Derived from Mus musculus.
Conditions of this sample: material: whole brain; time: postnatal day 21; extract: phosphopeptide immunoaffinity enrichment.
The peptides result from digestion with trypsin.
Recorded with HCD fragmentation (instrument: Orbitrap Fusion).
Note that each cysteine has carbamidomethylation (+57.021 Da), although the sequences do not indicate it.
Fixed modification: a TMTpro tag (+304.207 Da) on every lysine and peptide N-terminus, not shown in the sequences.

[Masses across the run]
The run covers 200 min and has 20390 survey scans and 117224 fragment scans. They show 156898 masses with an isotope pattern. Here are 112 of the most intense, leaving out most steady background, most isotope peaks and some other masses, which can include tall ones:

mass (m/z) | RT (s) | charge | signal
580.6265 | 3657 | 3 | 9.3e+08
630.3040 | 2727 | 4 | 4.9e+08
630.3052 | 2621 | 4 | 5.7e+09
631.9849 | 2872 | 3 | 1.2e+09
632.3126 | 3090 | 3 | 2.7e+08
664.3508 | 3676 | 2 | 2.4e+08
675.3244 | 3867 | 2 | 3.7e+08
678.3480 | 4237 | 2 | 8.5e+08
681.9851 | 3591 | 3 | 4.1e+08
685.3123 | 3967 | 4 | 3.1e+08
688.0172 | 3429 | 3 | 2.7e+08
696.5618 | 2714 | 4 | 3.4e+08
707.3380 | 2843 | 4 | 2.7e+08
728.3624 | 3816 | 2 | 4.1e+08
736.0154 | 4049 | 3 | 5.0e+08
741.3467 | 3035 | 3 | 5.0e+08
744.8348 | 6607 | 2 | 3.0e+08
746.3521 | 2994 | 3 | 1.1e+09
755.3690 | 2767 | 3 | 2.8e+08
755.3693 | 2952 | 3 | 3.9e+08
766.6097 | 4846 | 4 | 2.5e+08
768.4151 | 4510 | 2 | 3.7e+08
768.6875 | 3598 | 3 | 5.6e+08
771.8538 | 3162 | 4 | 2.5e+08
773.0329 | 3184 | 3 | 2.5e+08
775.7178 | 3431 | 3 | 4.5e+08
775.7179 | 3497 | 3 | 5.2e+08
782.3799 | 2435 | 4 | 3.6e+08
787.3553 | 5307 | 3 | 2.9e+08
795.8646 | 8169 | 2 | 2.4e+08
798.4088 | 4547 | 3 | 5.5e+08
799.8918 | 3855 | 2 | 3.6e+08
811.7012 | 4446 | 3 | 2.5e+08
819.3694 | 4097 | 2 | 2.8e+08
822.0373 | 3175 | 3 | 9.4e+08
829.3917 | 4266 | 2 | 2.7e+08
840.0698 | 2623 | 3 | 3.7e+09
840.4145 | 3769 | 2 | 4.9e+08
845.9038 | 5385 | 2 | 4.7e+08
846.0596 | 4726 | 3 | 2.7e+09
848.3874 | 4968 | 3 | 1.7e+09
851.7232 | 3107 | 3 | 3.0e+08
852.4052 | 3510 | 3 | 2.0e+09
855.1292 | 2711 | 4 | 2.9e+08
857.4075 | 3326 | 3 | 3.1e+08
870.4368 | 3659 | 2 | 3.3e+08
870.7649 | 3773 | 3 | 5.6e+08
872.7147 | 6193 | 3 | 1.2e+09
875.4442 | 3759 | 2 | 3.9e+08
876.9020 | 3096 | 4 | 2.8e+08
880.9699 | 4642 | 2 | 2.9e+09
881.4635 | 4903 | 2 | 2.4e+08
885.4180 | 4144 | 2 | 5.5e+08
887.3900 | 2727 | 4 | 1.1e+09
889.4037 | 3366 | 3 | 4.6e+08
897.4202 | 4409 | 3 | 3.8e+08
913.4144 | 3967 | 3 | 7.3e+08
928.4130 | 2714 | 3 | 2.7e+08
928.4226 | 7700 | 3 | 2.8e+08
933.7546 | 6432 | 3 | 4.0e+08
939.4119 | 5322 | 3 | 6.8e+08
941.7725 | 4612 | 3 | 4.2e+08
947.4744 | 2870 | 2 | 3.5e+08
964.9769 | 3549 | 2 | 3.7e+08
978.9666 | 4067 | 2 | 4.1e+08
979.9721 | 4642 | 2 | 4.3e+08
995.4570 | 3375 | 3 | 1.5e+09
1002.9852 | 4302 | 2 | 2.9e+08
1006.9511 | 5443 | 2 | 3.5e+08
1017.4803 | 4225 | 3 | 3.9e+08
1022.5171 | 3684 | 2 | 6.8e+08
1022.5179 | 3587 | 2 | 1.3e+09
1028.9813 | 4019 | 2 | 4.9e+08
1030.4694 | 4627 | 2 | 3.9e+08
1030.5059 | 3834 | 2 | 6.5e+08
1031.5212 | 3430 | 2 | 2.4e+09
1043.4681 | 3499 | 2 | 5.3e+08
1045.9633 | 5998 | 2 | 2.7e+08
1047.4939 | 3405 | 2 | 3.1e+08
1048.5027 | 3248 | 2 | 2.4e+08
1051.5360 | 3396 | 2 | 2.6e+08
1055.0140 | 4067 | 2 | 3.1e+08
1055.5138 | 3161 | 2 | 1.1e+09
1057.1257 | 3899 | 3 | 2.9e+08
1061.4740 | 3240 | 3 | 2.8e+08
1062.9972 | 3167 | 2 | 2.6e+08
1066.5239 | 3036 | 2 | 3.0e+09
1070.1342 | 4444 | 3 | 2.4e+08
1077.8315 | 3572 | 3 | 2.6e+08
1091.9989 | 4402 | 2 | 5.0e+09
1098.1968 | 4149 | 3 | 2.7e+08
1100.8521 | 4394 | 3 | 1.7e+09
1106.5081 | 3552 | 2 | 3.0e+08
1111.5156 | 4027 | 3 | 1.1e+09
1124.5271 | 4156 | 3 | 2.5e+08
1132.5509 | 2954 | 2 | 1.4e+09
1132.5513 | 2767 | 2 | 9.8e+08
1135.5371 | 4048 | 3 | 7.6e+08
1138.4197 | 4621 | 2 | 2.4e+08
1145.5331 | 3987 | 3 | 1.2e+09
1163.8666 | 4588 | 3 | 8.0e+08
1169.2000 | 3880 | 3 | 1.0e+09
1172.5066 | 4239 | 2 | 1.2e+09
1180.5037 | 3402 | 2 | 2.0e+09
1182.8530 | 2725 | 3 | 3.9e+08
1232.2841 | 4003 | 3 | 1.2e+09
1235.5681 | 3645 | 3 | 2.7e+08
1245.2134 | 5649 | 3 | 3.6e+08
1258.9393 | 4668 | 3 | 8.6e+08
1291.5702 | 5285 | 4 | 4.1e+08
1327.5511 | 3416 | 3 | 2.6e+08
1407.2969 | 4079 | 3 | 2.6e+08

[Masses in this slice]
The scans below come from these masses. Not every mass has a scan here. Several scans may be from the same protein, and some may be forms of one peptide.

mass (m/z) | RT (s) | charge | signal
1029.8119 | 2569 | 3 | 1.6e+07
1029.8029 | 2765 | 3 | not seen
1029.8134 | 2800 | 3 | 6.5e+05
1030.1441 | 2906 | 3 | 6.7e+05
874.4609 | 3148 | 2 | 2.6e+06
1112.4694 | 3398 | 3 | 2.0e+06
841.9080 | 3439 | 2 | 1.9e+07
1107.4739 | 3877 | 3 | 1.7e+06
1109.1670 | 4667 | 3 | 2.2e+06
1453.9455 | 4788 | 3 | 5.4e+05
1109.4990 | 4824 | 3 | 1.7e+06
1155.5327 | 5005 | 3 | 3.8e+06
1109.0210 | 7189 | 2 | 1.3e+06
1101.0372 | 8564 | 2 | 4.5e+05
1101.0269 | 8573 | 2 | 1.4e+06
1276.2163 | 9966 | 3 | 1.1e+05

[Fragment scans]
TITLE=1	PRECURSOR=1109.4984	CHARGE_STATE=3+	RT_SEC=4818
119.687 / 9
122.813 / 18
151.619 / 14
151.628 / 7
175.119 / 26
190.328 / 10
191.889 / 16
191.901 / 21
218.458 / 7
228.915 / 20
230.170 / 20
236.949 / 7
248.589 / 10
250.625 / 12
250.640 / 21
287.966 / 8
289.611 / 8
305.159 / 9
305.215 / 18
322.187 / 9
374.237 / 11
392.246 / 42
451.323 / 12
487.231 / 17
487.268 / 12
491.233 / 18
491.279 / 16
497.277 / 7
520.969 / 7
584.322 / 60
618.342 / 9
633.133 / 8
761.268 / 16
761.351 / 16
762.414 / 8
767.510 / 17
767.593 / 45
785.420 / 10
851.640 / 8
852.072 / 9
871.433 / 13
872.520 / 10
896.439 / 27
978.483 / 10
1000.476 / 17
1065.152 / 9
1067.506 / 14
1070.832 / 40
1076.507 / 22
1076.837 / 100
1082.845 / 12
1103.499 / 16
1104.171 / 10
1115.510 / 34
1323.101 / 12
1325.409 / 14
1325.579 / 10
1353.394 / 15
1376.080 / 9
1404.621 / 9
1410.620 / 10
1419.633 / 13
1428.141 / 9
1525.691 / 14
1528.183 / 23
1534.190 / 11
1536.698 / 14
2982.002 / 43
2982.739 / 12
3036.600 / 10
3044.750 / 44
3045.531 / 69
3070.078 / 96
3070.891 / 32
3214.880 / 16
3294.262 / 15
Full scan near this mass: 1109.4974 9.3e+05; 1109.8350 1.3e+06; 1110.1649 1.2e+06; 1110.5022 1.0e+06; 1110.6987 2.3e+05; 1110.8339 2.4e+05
Peaks accounted for:
m/z 1076.84: p-H3PO4+++
m/z 584.32: y4
m/z 392.25: b1
m/z 1115.51: y9
m/z 896.44: y12++
m/z 175.12: y1
m/z 305.22: tag ion
m/z 1000.48: y8
m/z 1103.50: p-H2O+++
m/z 871.43: y7
m/z 1323.10: b20-H3PO4++
m/z 322.19: y2
m/z 1404.62: b21-H3PO4++
m/z 618.34: b3
m/z 305.16: y2-NH3
Top hit: SPQ[Deamidated]GS[Phospho]SESTSSDKEDDEATDYVFR
Assignment confidence: 0.85
Lower-ranked matches: anything else, 0.15

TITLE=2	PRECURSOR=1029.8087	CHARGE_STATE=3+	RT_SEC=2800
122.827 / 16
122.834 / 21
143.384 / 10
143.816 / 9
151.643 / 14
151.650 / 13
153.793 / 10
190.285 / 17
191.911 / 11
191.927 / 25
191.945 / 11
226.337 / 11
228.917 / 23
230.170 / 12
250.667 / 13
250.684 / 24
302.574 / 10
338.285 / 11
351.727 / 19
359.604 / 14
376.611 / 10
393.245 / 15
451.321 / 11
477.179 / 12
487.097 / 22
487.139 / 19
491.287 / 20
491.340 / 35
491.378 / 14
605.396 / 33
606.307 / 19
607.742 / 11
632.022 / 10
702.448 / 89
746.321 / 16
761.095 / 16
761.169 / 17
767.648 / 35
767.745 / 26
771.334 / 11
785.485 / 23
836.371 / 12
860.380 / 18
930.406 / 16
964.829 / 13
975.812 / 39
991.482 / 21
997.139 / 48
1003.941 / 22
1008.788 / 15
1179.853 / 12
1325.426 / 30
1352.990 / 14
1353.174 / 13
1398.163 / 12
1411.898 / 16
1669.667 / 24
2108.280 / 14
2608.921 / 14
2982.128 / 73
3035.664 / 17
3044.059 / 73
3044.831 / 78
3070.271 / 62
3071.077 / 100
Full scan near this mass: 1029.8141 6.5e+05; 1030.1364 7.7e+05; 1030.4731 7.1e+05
Peaks accounted for:
m/z 702.45: y4
m/z 605.40: y3
m/z 785.49: y5-H3PO4
m/z 1003.94: b17++
m/z 351.73: y4++
m/z 606.31: b3
m/z 860.38: b14++
m/z 930.41: b16-H2O++
m/z 746.32: b12++
m/z 393.25: y5-H3PO4++
m/z 477.18: int PTT[Phospho]P
m/z 451.32: y1
Top hit: EGDGASHTSQGCVESAEPTT[Phospho]PPGK
Assignment confidence: 0.85
Lower-ranked matches: anything else, 0.15

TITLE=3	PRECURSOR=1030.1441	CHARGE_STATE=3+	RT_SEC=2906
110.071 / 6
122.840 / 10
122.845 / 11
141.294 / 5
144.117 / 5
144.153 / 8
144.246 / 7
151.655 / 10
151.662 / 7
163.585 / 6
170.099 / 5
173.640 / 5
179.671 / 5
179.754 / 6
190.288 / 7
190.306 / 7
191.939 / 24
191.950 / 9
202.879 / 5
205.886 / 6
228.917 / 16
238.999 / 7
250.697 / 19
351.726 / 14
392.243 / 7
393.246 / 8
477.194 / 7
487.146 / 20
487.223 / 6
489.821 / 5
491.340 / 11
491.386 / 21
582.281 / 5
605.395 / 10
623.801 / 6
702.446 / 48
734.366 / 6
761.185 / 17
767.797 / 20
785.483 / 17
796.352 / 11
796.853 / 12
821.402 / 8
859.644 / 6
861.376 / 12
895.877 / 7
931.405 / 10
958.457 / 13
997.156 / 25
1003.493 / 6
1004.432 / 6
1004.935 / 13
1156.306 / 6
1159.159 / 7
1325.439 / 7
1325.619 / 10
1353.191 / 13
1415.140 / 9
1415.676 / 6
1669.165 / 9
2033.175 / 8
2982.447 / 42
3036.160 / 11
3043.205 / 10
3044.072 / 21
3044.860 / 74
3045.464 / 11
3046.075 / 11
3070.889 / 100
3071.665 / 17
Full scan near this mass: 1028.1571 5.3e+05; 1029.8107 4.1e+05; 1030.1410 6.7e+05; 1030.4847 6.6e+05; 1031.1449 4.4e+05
Peaks accounted for:
m/z 702.45: y4
m/z 997.16: p-H3PO4+++
m/z 785.48: y5-H3PO4
m/z 351.73: y4++
m/z 958.46: b7
m/z 605.40: y3
m/z 821.40: b6
m/z 393.25: y5-H3PO4++
m/z 110.07: immonium H
m/z 734.37: b5
Top hit: EGDGASHTSQGCVESAEPTT[Phospho]PPGK as its M+1 isotope
Assignment confidence: 0.70
Lower-ranked matches: anything else, 0.30

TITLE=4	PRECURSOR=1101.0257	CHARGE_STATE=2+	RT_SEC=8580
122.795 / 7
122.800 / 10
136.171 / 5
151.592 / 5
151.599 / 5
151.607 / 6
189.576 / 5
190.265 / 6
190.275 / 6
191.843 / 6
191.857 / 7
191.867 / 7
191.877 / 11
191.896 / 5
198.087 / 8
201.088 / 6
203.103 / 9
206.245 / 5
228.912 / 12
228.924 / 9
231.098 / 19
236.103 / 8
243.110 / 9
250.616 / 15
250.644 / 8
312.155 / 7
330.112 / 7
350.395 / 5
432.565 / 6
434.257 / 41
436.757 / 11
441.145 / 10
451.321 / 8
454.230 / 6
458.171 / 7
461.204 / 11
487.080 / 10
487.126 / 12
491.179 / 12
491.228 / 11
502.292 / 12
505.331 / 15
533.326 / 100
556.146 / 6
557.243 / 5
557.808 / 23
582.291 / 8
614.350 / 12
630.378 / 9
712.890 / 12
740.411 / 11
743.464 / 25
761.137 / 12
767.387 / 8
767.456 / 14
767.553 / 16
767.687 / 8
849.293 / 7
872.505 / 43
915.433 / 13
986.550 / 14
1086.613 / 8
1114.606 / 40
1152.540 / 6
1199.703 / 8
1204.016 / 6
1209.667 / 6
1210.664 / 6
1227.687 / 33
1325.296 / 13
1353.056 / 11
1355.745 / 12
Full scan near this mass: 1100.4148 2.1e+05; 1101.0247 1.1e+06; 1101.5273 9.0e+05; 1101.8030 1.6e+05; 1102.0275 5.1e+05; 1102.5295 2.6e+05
Peaks accounted for:
m/z 533.33: b2
m/z 872.51: b5
m/z 434.26: b1
m/z 1114.61: b7
m/z 1227.69: b8
m/z 743.46: b4
m/z 505.33: a2
m/z 986.55: b6
m/z 1355.75: b9
m/z 461.20: int MEVT
m/z 630.38: b3
m/z 582.29: int PLENQ
m/z 1199.70: a8
m/z 1086.61: a7
m/z 201.09: y2-H2O
m/z 1210.66: b8-NH3
m/z 556.15: int QS[Phospho]ME
m/z 454.23: int PLEN
m/z 1209.67: b8-H2O
Top hit: EVPLENQLQS[Phospho]MEVTEA
Assignment confidence: 0.98
Lower-ranked matches: none in contention

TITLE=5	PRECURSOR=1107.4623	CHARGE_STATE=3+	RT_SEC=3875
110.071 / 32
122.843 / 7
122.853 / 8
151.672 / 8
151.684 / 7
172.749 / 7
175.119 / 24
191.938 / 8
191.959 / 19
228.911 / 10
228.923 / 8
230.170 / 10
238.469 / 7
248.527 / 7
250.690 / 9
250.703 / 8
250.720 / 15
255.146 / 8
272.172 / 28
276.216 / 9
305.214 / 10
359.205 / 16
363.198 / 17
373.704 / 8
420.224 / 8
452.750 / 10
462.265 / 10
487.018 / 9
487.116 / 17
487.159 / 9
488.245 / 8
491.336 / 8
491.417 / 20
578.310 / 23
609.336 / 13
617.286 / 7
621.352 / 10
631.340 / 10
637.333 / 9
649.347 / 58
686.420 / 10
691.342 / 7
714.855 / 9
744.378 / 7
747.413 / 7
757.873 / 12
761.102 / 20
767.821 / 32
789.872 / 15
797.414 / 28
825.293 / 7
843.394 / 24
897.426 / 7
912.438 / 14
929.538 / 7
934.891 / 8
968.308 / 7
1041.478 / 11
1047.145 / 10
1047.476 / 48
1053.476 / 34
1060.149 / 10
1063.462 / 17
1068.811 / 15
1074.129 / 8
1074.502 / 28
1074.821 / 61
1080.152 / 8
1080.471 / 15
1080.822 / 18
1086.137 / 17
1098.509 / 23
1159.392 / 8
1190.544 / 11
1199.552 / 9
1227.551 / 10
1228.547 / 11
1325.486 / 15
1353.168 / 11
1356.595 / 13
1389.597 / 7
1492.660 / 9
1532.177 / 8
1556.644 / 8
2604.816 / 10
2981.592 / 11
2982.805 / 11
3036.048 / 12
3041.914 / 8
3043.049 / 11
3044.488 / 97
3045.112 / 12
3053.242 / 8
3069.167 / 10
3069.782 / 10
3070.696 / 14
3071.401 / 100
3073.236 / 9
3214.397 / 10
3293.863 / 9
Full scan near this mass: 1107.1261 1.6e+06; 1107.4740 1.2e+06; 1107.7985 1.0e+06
Peaks accounted for:
m/z 110.07: immonium H
m/z 797.41: y7
m/z 175.12: y1
m/z 1098.51: y10
m/z 363.20: y3
m/z 912.44: y8
m/z 609.34: y5
m/z 1356.60: y12
m/z 1228.55: y11 isotope
m/z 1041.48: y9
m/z 305.21: tag ion
m/z 462.27: y4
m/z 686.42: b5-CH4SO
m/z 1227.55: y11
m/z 637.33: b4
m/z 1556.64: y14-H2O
m/z 934.89: y17-NH3++
Top hit: M[Oxidation]GGAIT[Phospho]AASCNHSSSMEEGEDSTFVTSR as its M+1 isotope
Assignment confidence: 0.55
Lower-ranked matches: M[Oxidation]GGAITAASCNHSSS[Phospho]MEEGEDSTFVTSR as its M+1 isotope, 0.25; M[Oxidation]GGAITAASCNHSS[Phospho]SMEEGEDSTFVTSR as its M+1 isotope, 0.10; anything else, 0.10
The doubt is over which residue is modified.

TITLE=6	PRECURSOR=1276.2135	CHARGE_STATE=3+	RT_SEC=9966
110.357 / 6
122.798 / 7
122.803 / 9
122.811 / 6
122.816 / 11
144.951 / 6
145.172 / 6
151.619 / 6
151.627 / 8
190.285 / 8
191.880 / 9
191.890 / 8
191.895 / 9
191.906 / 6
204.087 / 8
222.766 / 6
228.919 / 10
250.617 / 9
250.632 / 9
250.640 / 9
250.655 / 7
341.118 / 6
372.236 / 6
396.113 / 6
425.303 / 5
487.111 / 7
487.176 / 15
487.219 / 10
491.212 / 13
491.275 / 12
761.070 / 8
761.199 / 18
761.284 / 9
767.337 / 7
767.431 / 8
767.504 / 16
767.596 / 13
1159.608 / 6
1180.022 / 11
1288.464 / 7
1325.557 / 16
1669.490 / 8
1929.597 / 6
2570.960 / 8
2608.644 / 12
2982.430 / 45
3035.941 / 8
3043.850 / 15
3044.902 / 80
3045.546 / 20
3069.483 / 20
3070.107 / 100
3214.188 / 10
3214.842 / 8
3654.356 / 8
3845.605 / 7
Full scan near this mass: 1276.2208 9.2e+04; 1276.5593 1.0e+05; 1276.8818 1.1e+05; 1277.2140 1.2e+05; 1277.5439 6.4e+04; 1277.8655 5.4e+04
Peaks accounted for: none
Top hit: no peptide assigned

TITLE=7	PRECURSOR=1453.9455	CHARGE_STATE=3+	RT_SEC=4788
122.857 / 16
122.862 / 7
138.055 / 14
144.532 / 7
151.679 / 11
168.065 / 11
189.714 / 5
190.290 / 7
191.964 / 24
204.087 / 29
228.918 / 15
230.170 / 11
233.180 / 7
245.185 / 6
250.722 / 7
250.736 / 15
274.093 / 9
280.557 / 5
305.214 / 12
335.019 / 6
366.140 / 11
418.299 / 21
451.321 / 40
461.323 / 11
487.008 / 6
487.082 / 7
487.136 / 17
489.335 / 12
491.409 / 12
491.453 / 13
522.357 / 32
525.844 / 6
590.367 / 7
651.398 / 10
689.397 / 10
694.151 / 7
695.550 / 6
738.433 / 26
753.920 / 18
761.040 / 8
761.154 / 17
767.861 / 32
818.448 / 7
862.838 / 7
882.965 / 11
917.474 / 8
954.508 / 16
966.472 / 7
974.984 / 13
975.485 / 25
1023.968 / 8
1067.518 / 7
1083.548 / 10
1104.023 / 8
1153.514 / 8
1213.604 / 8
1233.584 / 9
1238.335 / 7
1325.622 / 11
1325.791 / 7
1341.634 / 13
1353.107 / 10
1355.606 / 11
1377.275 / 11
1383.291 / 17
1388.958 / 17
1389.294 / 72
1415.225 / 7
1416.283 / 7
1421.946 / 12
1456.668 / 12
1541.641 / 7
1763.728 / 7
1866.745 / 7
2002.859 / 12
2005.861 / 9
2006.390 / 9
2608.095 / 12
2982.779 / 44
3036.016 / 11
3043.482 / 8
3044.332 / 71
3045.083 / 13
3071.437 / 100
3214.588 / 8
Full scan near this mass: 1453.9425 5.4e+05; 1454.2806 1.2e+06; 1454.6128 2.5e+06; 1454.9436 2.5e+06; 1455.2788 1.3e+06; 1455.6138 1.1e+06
Peaks accounted for:
m/z 451.32: y1
m/z 522.36: y2
m/z 738.43: y4
m/z 418.30: b1
m/z 753.92: b8-H3PO4++
m/z 954.51: y6
m/z 1341.63: y9
m/z 305.21: tag ion
m/z 1456.67: y10
m/z 489.34: b2
m/z 882.97: b10-H3PO4++
m/z 461.32: b3++
m/z 689.40: b7-H3PO4++
m/z 651.40: y3
m/z 1083.55: y7
m/z 590.37: b5++
m/z 966.47: b11-H3PO4++
m/z 818.45: b9-H3PO4++
m/z 525.84: b4++
Top hit: IAKEEES[Phospho]EEES[Phospho]NEEEEEDDEEESESEAK
Assignment confidence: 0.99
Lower-ranked matches: none in contention

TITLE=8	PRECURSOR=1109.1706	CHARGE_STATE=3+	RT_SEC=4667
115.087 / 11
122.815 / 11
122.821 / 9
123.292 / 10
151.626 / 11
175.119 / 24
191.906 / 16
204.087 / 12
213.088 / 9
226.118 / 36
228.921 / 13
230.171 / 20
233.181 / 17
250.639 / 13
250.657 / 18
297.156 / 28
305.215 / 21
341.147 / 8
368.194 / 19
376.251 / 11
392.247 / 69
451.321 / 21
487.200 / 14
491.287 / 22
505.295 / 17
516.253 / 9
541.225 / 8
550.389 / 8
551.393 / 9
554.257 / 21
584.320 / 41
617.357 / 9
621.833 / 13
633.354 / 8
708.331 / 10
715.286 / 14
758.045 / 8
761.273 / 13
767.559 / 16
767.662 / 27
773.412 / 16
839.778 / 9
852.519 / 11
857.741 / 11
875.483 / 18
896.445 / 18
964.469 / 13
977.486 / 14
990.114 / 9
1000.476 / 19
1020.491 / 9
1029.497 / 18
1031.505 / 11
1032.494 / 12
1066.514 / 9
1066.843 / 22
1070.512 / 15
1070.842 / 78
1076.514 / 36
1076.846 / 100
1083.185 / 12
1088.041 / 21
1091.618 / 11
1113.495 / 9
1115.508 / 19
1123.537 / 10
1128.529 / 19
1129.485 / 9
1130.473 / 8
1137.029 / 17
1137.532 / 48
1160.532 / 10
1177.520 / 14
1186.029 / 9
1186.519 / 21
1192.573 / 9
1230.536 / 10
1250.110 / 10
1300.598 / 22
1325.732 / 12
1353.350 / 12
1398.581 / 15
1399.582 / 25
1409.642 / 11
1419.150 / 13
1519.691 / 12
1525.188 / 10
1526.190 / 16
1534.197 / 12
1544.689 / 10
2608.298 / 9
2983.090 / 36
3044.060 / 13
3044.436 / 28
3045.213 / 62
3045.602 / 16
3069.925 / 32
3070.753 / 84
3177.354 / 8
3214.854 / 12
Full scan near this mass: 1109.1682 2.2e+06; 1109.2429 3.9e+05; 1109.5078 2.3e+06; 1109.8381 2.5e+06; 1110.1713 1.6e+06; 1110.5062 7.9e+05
Peaks accounted for:
m/z 1076.85: p-H3PO4+++ isotope
m/z 392.25: b1
m/z 584.32: y4
m/z 1076.51: p-H3PO4+++
m/z 175.12: y1
m/z 305.22: tag ion
m/z 1115.51: y9
m/z 1000.48: y8
m/z 896.45: y12++
m/z 977.49: b7
m/z 1230.54: y10
m/z 617.36: b3
Top hit: SPQGSSES[Phospho]TSSDKEDDEATDYVFR
Assignment confidence: 0.30
Lower-ranked matches: SPQGS[Phospho]SESTSSDKEDDEATDYVFR, 0.20; SPQGSSESTS[Phospho]SDKEDDEATDYVFR, 0.10; SPQGSSEST[Phospho]SSDKEDDEATDYVFR, 0.10; anything else, 0.30
The doubt is over which residue is modified.

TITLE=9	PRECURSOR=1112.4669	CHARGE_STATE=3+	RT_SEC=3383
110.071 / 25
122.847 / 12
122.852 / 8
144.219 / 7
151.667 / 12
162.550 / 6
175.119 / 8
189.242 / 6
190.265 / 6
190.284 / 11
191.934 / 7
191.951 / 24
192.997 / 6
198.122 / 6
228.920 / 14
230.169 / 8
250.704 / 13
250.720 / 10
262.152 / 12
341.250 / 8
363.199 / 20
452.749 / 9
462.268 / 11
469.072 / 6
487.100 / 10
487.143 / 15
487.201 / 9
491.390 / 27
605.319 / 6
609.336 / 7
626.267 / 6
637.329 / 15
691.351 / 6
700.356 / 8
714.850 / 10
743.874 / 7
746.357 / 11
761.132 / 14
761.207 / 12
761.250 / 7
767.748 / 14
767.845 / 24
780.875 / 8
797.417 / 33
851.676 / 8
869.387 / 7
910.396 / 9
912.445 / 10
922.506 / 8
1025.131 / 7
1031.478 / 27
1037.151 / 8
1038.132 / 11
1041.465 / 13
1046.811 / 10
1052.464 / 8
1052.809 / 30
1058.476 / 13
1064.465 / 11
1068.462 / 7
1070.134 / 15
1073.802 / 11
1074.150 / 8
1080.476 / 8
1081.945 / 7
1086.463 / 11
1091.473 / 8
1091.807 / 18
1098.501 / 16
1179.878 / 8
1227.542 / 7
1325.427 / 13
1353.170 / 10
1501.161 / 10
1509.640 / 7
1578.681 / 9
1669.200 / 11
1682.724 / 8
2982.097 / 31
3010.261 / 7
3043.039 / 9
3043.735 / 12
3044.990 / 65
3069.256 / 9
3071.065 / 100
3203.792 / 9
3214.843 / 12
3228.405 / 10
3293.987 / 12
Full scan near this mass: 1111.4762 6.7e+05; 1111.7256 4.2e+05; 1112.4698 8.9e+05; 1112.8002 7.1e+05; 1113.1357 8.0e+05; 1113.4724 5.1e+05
Peaks accounted for:
m/z 797.42: y7
m/z 110.07: immonium H
m/z 363.20: y3
m/z 1098.50: y10
m/z 637.33: b4
m/z 262.15: y2
m/z 462.27: y4
m/z 746.36: b12++
m/z 912.45: y8
m/z 175.12: y1
m/z 780.88: b13-H3PO4++
m/z 922.51: b7
m/z 3010.26: b26-CH4SO
m/z 1227.54: y11
m/z 609.34: y5
Top hit: M[Oxidation]GGAITAASCNHS[Phospho]SSM[Oxidation]EEGEDSTFVTSR
Assignment confidence: 0.50
Lower-ranked matches: M[Oxidation]GGAIT[Phospho]AASCNHSSSM[Oxidation]EEGEDSTFVTSR, 0.15; M[Oxidation]GGAITAASCNHSS[Phospho]SM[Oxidation]EEGEDSTFVTSR, 0.15; M[Oxidation]GGAITAASCNHSSS[Phospho]M[Oxidation]EEGEDSTFVTSR, 0.10
The doubt is over which residue is modified.

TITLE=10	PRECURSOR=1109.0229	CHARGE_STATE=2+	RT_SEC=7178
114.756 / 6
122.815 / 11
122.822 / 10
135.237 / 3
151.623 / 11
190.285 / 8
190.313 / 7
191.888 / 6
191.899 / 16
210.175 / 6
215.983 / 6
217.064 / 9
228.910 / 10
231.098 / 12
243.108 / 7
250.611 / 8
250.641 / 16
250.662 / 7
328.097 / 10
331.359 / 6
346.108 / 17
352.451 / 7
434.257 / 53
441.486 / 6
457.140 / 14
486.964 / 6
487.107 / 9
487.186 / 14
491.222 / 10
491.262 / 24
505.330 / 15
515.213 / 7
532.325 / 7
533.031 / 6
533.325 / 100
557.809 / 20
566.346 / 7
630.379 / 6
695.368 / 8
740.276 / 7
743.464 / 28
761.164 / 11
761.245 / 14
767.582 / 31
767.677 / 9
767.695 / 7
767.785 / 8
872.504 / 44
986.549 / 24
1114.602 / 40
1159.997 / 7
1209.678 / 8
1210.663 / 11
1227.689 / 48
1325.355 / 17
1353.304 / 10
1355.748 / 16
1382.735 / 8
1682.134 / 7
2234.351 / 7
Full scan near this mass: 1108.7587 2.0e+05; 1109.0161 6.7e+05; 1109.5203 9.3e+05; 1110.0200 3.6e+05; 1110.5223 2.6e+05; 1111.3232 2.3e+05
Relative to scan 4, this peptide measures about 15.99 Da heavier. Recurring here: scan 4's b2, b3, b4, b5, b6, b7, b8 and b9.
Peaks accounted for:
m/z 533.33: b2
m/z 434.26: b1
m/z 1227.69: b8
m/z 872.50: b5
m/z 1114.60: b7
m/z 743.46: b4
m/z 986.55: b6
m/z 1355.75: b9
m/z 505.33: a2
m/z 231.10: int TE
m/z 1210.66: b8-NH3
m/z 1209.68: b8-H2O
m/z 695.37: int PLENQL
m/z 243.11: int NQ
m/z 630.38: b3
Top hit: EVPLENQLQS[Phospho]M[Oxidation]EVTEA
Assignment confidence: 0.70
Lower-ranked matches: EVPLENQLQSM[Oxidation]EVT[Phospho]EA, 0.25
The doubt is over which residue is modified.

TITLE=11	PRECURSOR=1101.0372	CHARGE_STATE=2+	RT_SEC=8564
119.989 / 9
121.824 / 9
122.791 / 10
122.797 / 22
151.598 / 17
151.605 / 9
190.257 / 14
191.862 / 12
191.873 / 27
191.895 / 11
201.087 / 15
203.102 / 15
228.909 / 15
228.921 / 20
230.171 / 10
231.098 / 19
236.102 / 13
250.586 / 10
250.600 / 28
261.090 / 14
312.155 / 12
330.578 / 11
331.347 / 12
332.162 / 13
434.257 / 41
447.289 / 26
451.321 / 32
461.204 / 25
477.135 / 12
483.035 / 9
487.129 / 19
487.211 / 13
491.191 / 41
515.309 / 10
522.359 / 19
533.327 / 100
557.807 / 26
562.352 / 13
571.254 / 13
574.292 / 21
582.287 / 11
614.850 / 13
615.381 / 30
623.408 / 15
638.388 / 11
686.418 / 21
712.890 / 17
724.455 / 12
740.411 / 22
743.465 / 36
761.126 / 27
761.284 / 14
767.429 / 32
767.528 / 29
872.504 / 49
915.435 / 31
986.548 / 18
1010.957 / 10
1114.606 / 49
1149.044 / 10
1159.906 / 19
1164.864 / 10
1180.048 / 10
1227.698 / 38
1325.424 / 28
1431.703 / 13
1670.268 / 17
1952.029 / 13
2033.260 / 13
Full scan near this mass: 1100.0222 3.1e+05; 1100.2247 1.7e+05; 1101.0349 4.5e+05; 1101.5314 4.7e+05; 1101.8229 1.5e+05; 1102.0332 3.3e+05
Same precursor as scan 4 and at about the same time. Shared peaks include that scan's b1, b2, b4, b5, b6, b7 and b8.
Peaks accounted for:
m/z 533.33: b2
m/z 872.50: b5
m/z 1114.61: b7
m/z 434.26: b1
m/z 1227.70: b8
m/z 743.47: b4
m/z 461.20: int MEVT
m/z 986.55: b6
m/z 201.09: y2-H2O
m/z 582.29: int PLENQ
m/z 515.31: b2-H2O
Top hit: EVPLENQLQS[Phospho]MEVTEA
Assignment confidence: 0.90
Lower-ranked matches: none in contention

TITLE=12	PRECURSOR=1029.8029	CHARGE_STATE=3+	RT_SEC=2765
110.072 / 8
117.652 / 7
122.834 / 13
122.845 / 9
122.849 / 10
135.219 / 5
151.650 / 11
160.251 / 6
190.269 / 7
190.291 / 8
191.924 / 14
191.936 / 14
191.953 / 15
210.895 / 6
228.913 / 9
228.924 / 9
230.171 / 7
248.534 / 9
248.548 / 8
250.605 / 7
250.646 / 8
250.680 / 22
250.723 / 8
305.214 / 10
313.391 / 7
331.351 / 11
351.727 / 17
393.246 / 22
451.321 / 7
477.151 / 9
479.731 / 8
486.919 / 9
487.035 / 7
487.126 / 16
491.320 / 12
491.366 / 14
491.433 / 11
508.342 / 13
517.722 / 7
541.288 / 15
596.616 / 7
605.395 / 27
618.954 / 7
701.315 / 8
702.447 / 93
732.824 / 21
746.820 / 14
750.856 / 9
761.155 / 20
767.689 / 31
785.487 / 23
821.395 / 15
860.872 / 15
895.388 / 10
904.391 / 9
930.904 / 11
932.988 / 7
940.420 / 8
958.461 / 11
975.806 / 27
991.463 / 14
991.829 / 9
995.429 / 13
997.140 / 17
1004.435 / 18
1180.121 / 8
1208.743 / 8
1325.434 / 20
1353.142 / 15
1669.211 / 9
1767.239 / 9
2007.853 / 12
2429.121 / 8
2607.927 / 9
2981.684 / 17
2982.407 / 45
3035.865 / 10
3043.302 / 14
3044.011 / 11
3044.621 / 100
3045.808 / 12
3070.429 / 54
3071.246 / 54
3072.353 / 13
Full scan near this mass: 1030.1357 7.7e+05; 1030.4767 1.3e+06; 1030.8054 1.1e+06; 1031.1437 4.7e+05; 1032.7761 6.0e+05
The same precursor as scan 2. Recurring here: that scan's y1, y3, y4 and y4++.
Peaks accounted for:
m/z 702.45: y4
m/z 605.40: y3
m/z 785.49: y5-H3PO4
m/z 393.25: y5-H3PO4++
m/z 351.73: y4++
m/z 541.29: y7++
m/z 821.40: b6
m/z 508.34: y2
m/z 995.43: b17-NH3++
m/z 491.32: y2-NH3
m/z 958.46: b7
m/z 930.90: b16-NH3++
m/z 305.21: tag ion
m/z 895.39: b15-NH3++
m/z 110.07: immonium H
m/z 479.73: b7++
m/z 451.32: y1
Top hit: EGDGASHTSQGCVESAEPTT[Phospho]PPGK
Assignment confidence: 0.90
Lower-ranked matches: none in contention

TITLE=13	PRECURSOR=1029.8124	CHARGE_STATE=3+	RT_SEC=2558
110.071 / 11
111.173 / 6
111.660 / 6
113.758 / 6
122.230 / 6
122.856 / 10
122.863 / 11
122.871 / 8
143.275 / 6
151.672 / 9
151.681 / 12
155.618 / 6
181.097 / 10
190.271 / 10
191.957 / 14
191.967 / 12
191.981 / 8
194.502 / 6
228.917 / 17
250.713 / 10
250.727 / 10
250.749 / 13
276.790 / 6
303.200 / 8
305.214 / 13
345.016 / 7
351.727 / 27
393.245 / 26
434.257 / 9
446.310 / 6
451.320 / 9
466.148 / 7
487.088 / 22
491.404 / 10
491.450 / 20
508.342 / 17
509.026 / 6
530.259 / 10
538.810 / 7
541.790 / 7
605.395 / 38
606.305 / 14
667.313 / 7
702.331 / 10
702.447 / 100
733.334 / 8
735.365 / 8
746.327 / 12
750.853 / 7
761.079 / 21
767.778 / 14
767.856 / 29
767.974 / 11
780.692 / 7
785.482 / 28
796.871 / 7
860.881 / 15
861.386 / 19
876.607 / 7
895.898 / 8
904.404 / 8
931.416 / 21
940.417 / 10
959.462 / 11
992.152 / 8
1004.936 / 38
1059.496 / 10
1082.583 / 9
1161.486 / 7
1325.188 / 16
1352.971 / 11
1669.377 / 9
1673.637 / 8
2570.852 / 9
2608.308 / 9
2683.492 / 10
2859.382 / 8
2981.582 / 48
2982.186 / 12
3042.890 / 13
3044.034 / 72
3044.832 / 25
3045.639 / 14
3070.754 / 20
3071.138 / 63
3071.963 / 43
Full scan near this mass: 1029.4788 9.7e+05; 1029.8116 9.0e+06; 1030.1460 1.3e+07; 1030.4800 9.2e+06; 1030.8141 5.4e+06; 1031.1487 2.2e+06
Same precursor as scan 2, but 4 min earlier. The peaks in common include that scan's b3, b12++, y1, y3, y4 and y4++.
Peaks accounted for:
m/z 702.45: y4
m/z 605.40: y3
m/z 785.48: y5-H3PO4
m/z 351.73: y4++
m/z 393.25: y5-H3PO4++
m/z 508.34: y2
m/z 606.31: b3
m/z 305.21: tag ion
m/z 746.33: b12++
m/z 110.07: immonium H
m/z 530.26: b8++
m/z 1059.50: b8
m/z 451.32: y1
m/z 434.26: b1
m/z 303.20: y3++
Top hit: EGDGASHTSQGCVESAEPTT[Phospho]PPGK
Assignment confidence: 0.85
Lower-ranked matches: anything else, 0.15

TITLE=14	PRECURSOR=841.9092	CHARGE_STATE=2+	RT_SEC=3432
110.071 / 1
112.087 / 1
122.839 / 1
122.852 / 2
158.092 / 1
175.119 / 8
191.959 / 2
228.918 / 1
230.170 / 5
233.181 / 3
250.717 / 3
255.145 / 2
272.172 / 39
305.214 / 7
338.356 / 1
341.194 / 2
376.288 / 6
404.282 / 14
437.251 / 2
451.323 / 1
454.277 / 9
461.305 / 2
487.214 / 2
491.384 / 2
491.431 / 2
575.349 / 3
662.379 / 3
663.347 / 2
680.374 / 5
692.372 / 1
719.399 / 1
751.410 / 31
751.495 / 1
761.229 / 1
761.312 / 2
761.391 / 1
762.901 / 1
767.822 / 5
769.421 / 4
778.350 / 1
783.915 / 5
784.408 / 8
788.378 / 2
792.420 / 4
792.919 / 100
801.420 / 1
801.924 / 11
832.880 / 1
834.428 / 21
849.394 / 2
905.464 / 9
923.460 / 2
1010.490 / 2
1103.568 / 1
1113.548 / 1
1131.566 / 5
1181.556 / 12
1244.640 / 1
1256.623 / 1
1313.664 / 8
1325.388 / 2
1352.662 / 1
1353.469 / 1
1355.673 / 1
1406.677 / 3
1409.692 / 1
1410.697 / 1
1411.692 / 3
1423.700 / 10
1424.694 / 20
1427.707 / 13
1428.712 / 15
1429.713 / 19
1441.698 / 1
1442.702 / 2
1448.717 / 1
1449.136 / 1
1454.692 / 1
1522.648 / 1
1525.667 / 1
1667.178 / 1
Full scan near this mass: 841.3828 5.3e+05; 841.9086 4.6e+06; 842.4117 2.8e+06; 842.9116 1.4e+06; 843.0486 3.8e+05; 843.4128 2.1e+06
Peaks accounted for:
m/z 792.92: p-H3PO4++
m/z 272.17: y2
m/z 751.41: y7-H3PO4
m/z 834.43: b6
m/z 404.28: b1
m/z 1181.56: y12-H3PO4
m/z 454.28: y4-H3PO4
m/z 905.46: b7
m/z 1313.66: b11-H3PO4
m/z 175.12: y1
m/z 305.21: tag ion
m/z 376.29: a1
m/z 680.37: y6-H3PO4
m/z 1131.57: b9
m/z 575.35: b3
m/z 662.38: b4
m/z 461.31: b2
m/z 1010.49: y10-H3PO4
m/z 923.46: y9-H3PO4
m/z 341.19: y3-H3PO4
m/z 849.39: y7
m/z 255.15: y2-NH3
m/z 1244.64: b10
m/z 158.09: y1-NH3
m/z 778.35: y6
m/z 112.09: immonium R-NH3
m/z 719.40: b5
m/z 1113.55: b9-H2O
m/z 1103.57: a9
Top hit: VGNSGDAPELS[Phospho]PR
Assignment confidence: 0.99
Lower-ranked matches: none in contention

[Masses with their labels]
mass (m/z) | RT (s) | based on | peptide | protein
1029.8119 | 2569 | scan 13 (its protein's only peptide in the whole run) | EGDGASHTSQGCVESAEPTT[Phospho]PPGK | Akap6 (rests on one peptide)
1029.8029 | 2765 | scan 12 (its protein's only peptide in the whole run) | EGDGASHTSQGCVESAEPTT[Phospho]PPGK | Akap6 (rests on one peptide)
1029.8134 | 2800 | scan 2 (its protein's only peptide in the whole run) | EGDGASHTSQGCVESAEPTT[Phospho]PPGK | Akap6 (rests on one peptide)
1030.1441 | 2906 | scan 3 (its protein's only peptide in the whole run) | EGDGASHTSQGCVESAEPTT[Phospho]PPGK as its M+1 isotope (uncertain) | Akap6, if the peptide is right (rests on one peptide)
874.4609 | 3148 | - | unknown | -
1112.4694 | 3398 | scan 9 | M[Oxidation]GGAITAASCNHS[Phospho]SSM[Oxidation]EEGEDSTFVTSR (site uncertain) | Luzp1
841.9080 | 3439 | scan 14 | VGNSGDAPELS[Phospho]PR | Luzp1
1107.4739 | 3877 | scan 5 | M[Oxidation]GGAIT[Phospho]AASCNHSSSMEEGEDSTFVTSR as its M+1 isotope (site uncertain) | Luzp1
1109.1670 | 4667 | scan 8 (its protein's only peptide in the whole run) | SPQGSSES[Phospho]TSSDKEDDEATDYVFR (only a guess) | Sgsm1, if the peptide is right (rests on one peptide)
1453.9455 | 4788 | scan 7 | IAKEEES[Phospho]EEES[Phospho]NEEEEEDDEEESESEAK | Smarca2
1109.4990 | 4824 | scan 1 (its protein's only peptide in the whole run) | SPQ[Deamidated]GS[Phospho]SESTSSDKEDDEATDYVFR | Sgsm1 (rests on one peptide)
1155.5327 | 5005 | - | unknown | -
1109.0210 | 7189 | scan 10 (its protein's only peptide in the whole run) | EVPLENQLQS[Phospho]M[Oxidation]EVTEA (site uncertain) | Sars1 (rests on one peptide)
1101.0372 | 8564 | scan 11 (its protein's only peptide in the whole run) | EVPLENQLQS[Phospho]MEVTEA | Sars1 (rests on one peptide)
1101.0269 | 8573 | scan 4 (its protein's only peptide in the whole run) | EVPLENQLQS[Phospho]MEVTEA | Sars1 (rests on one peptide)
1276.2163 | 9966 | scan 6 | unknown | -

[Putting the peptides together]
- Scans 5, 9 and 14: 2 peptides of Leucine zipper protein 1 (Luzp1, Q8R4U7). These scans cover residues 972-984 and 1002-1029 of its 1068 residues.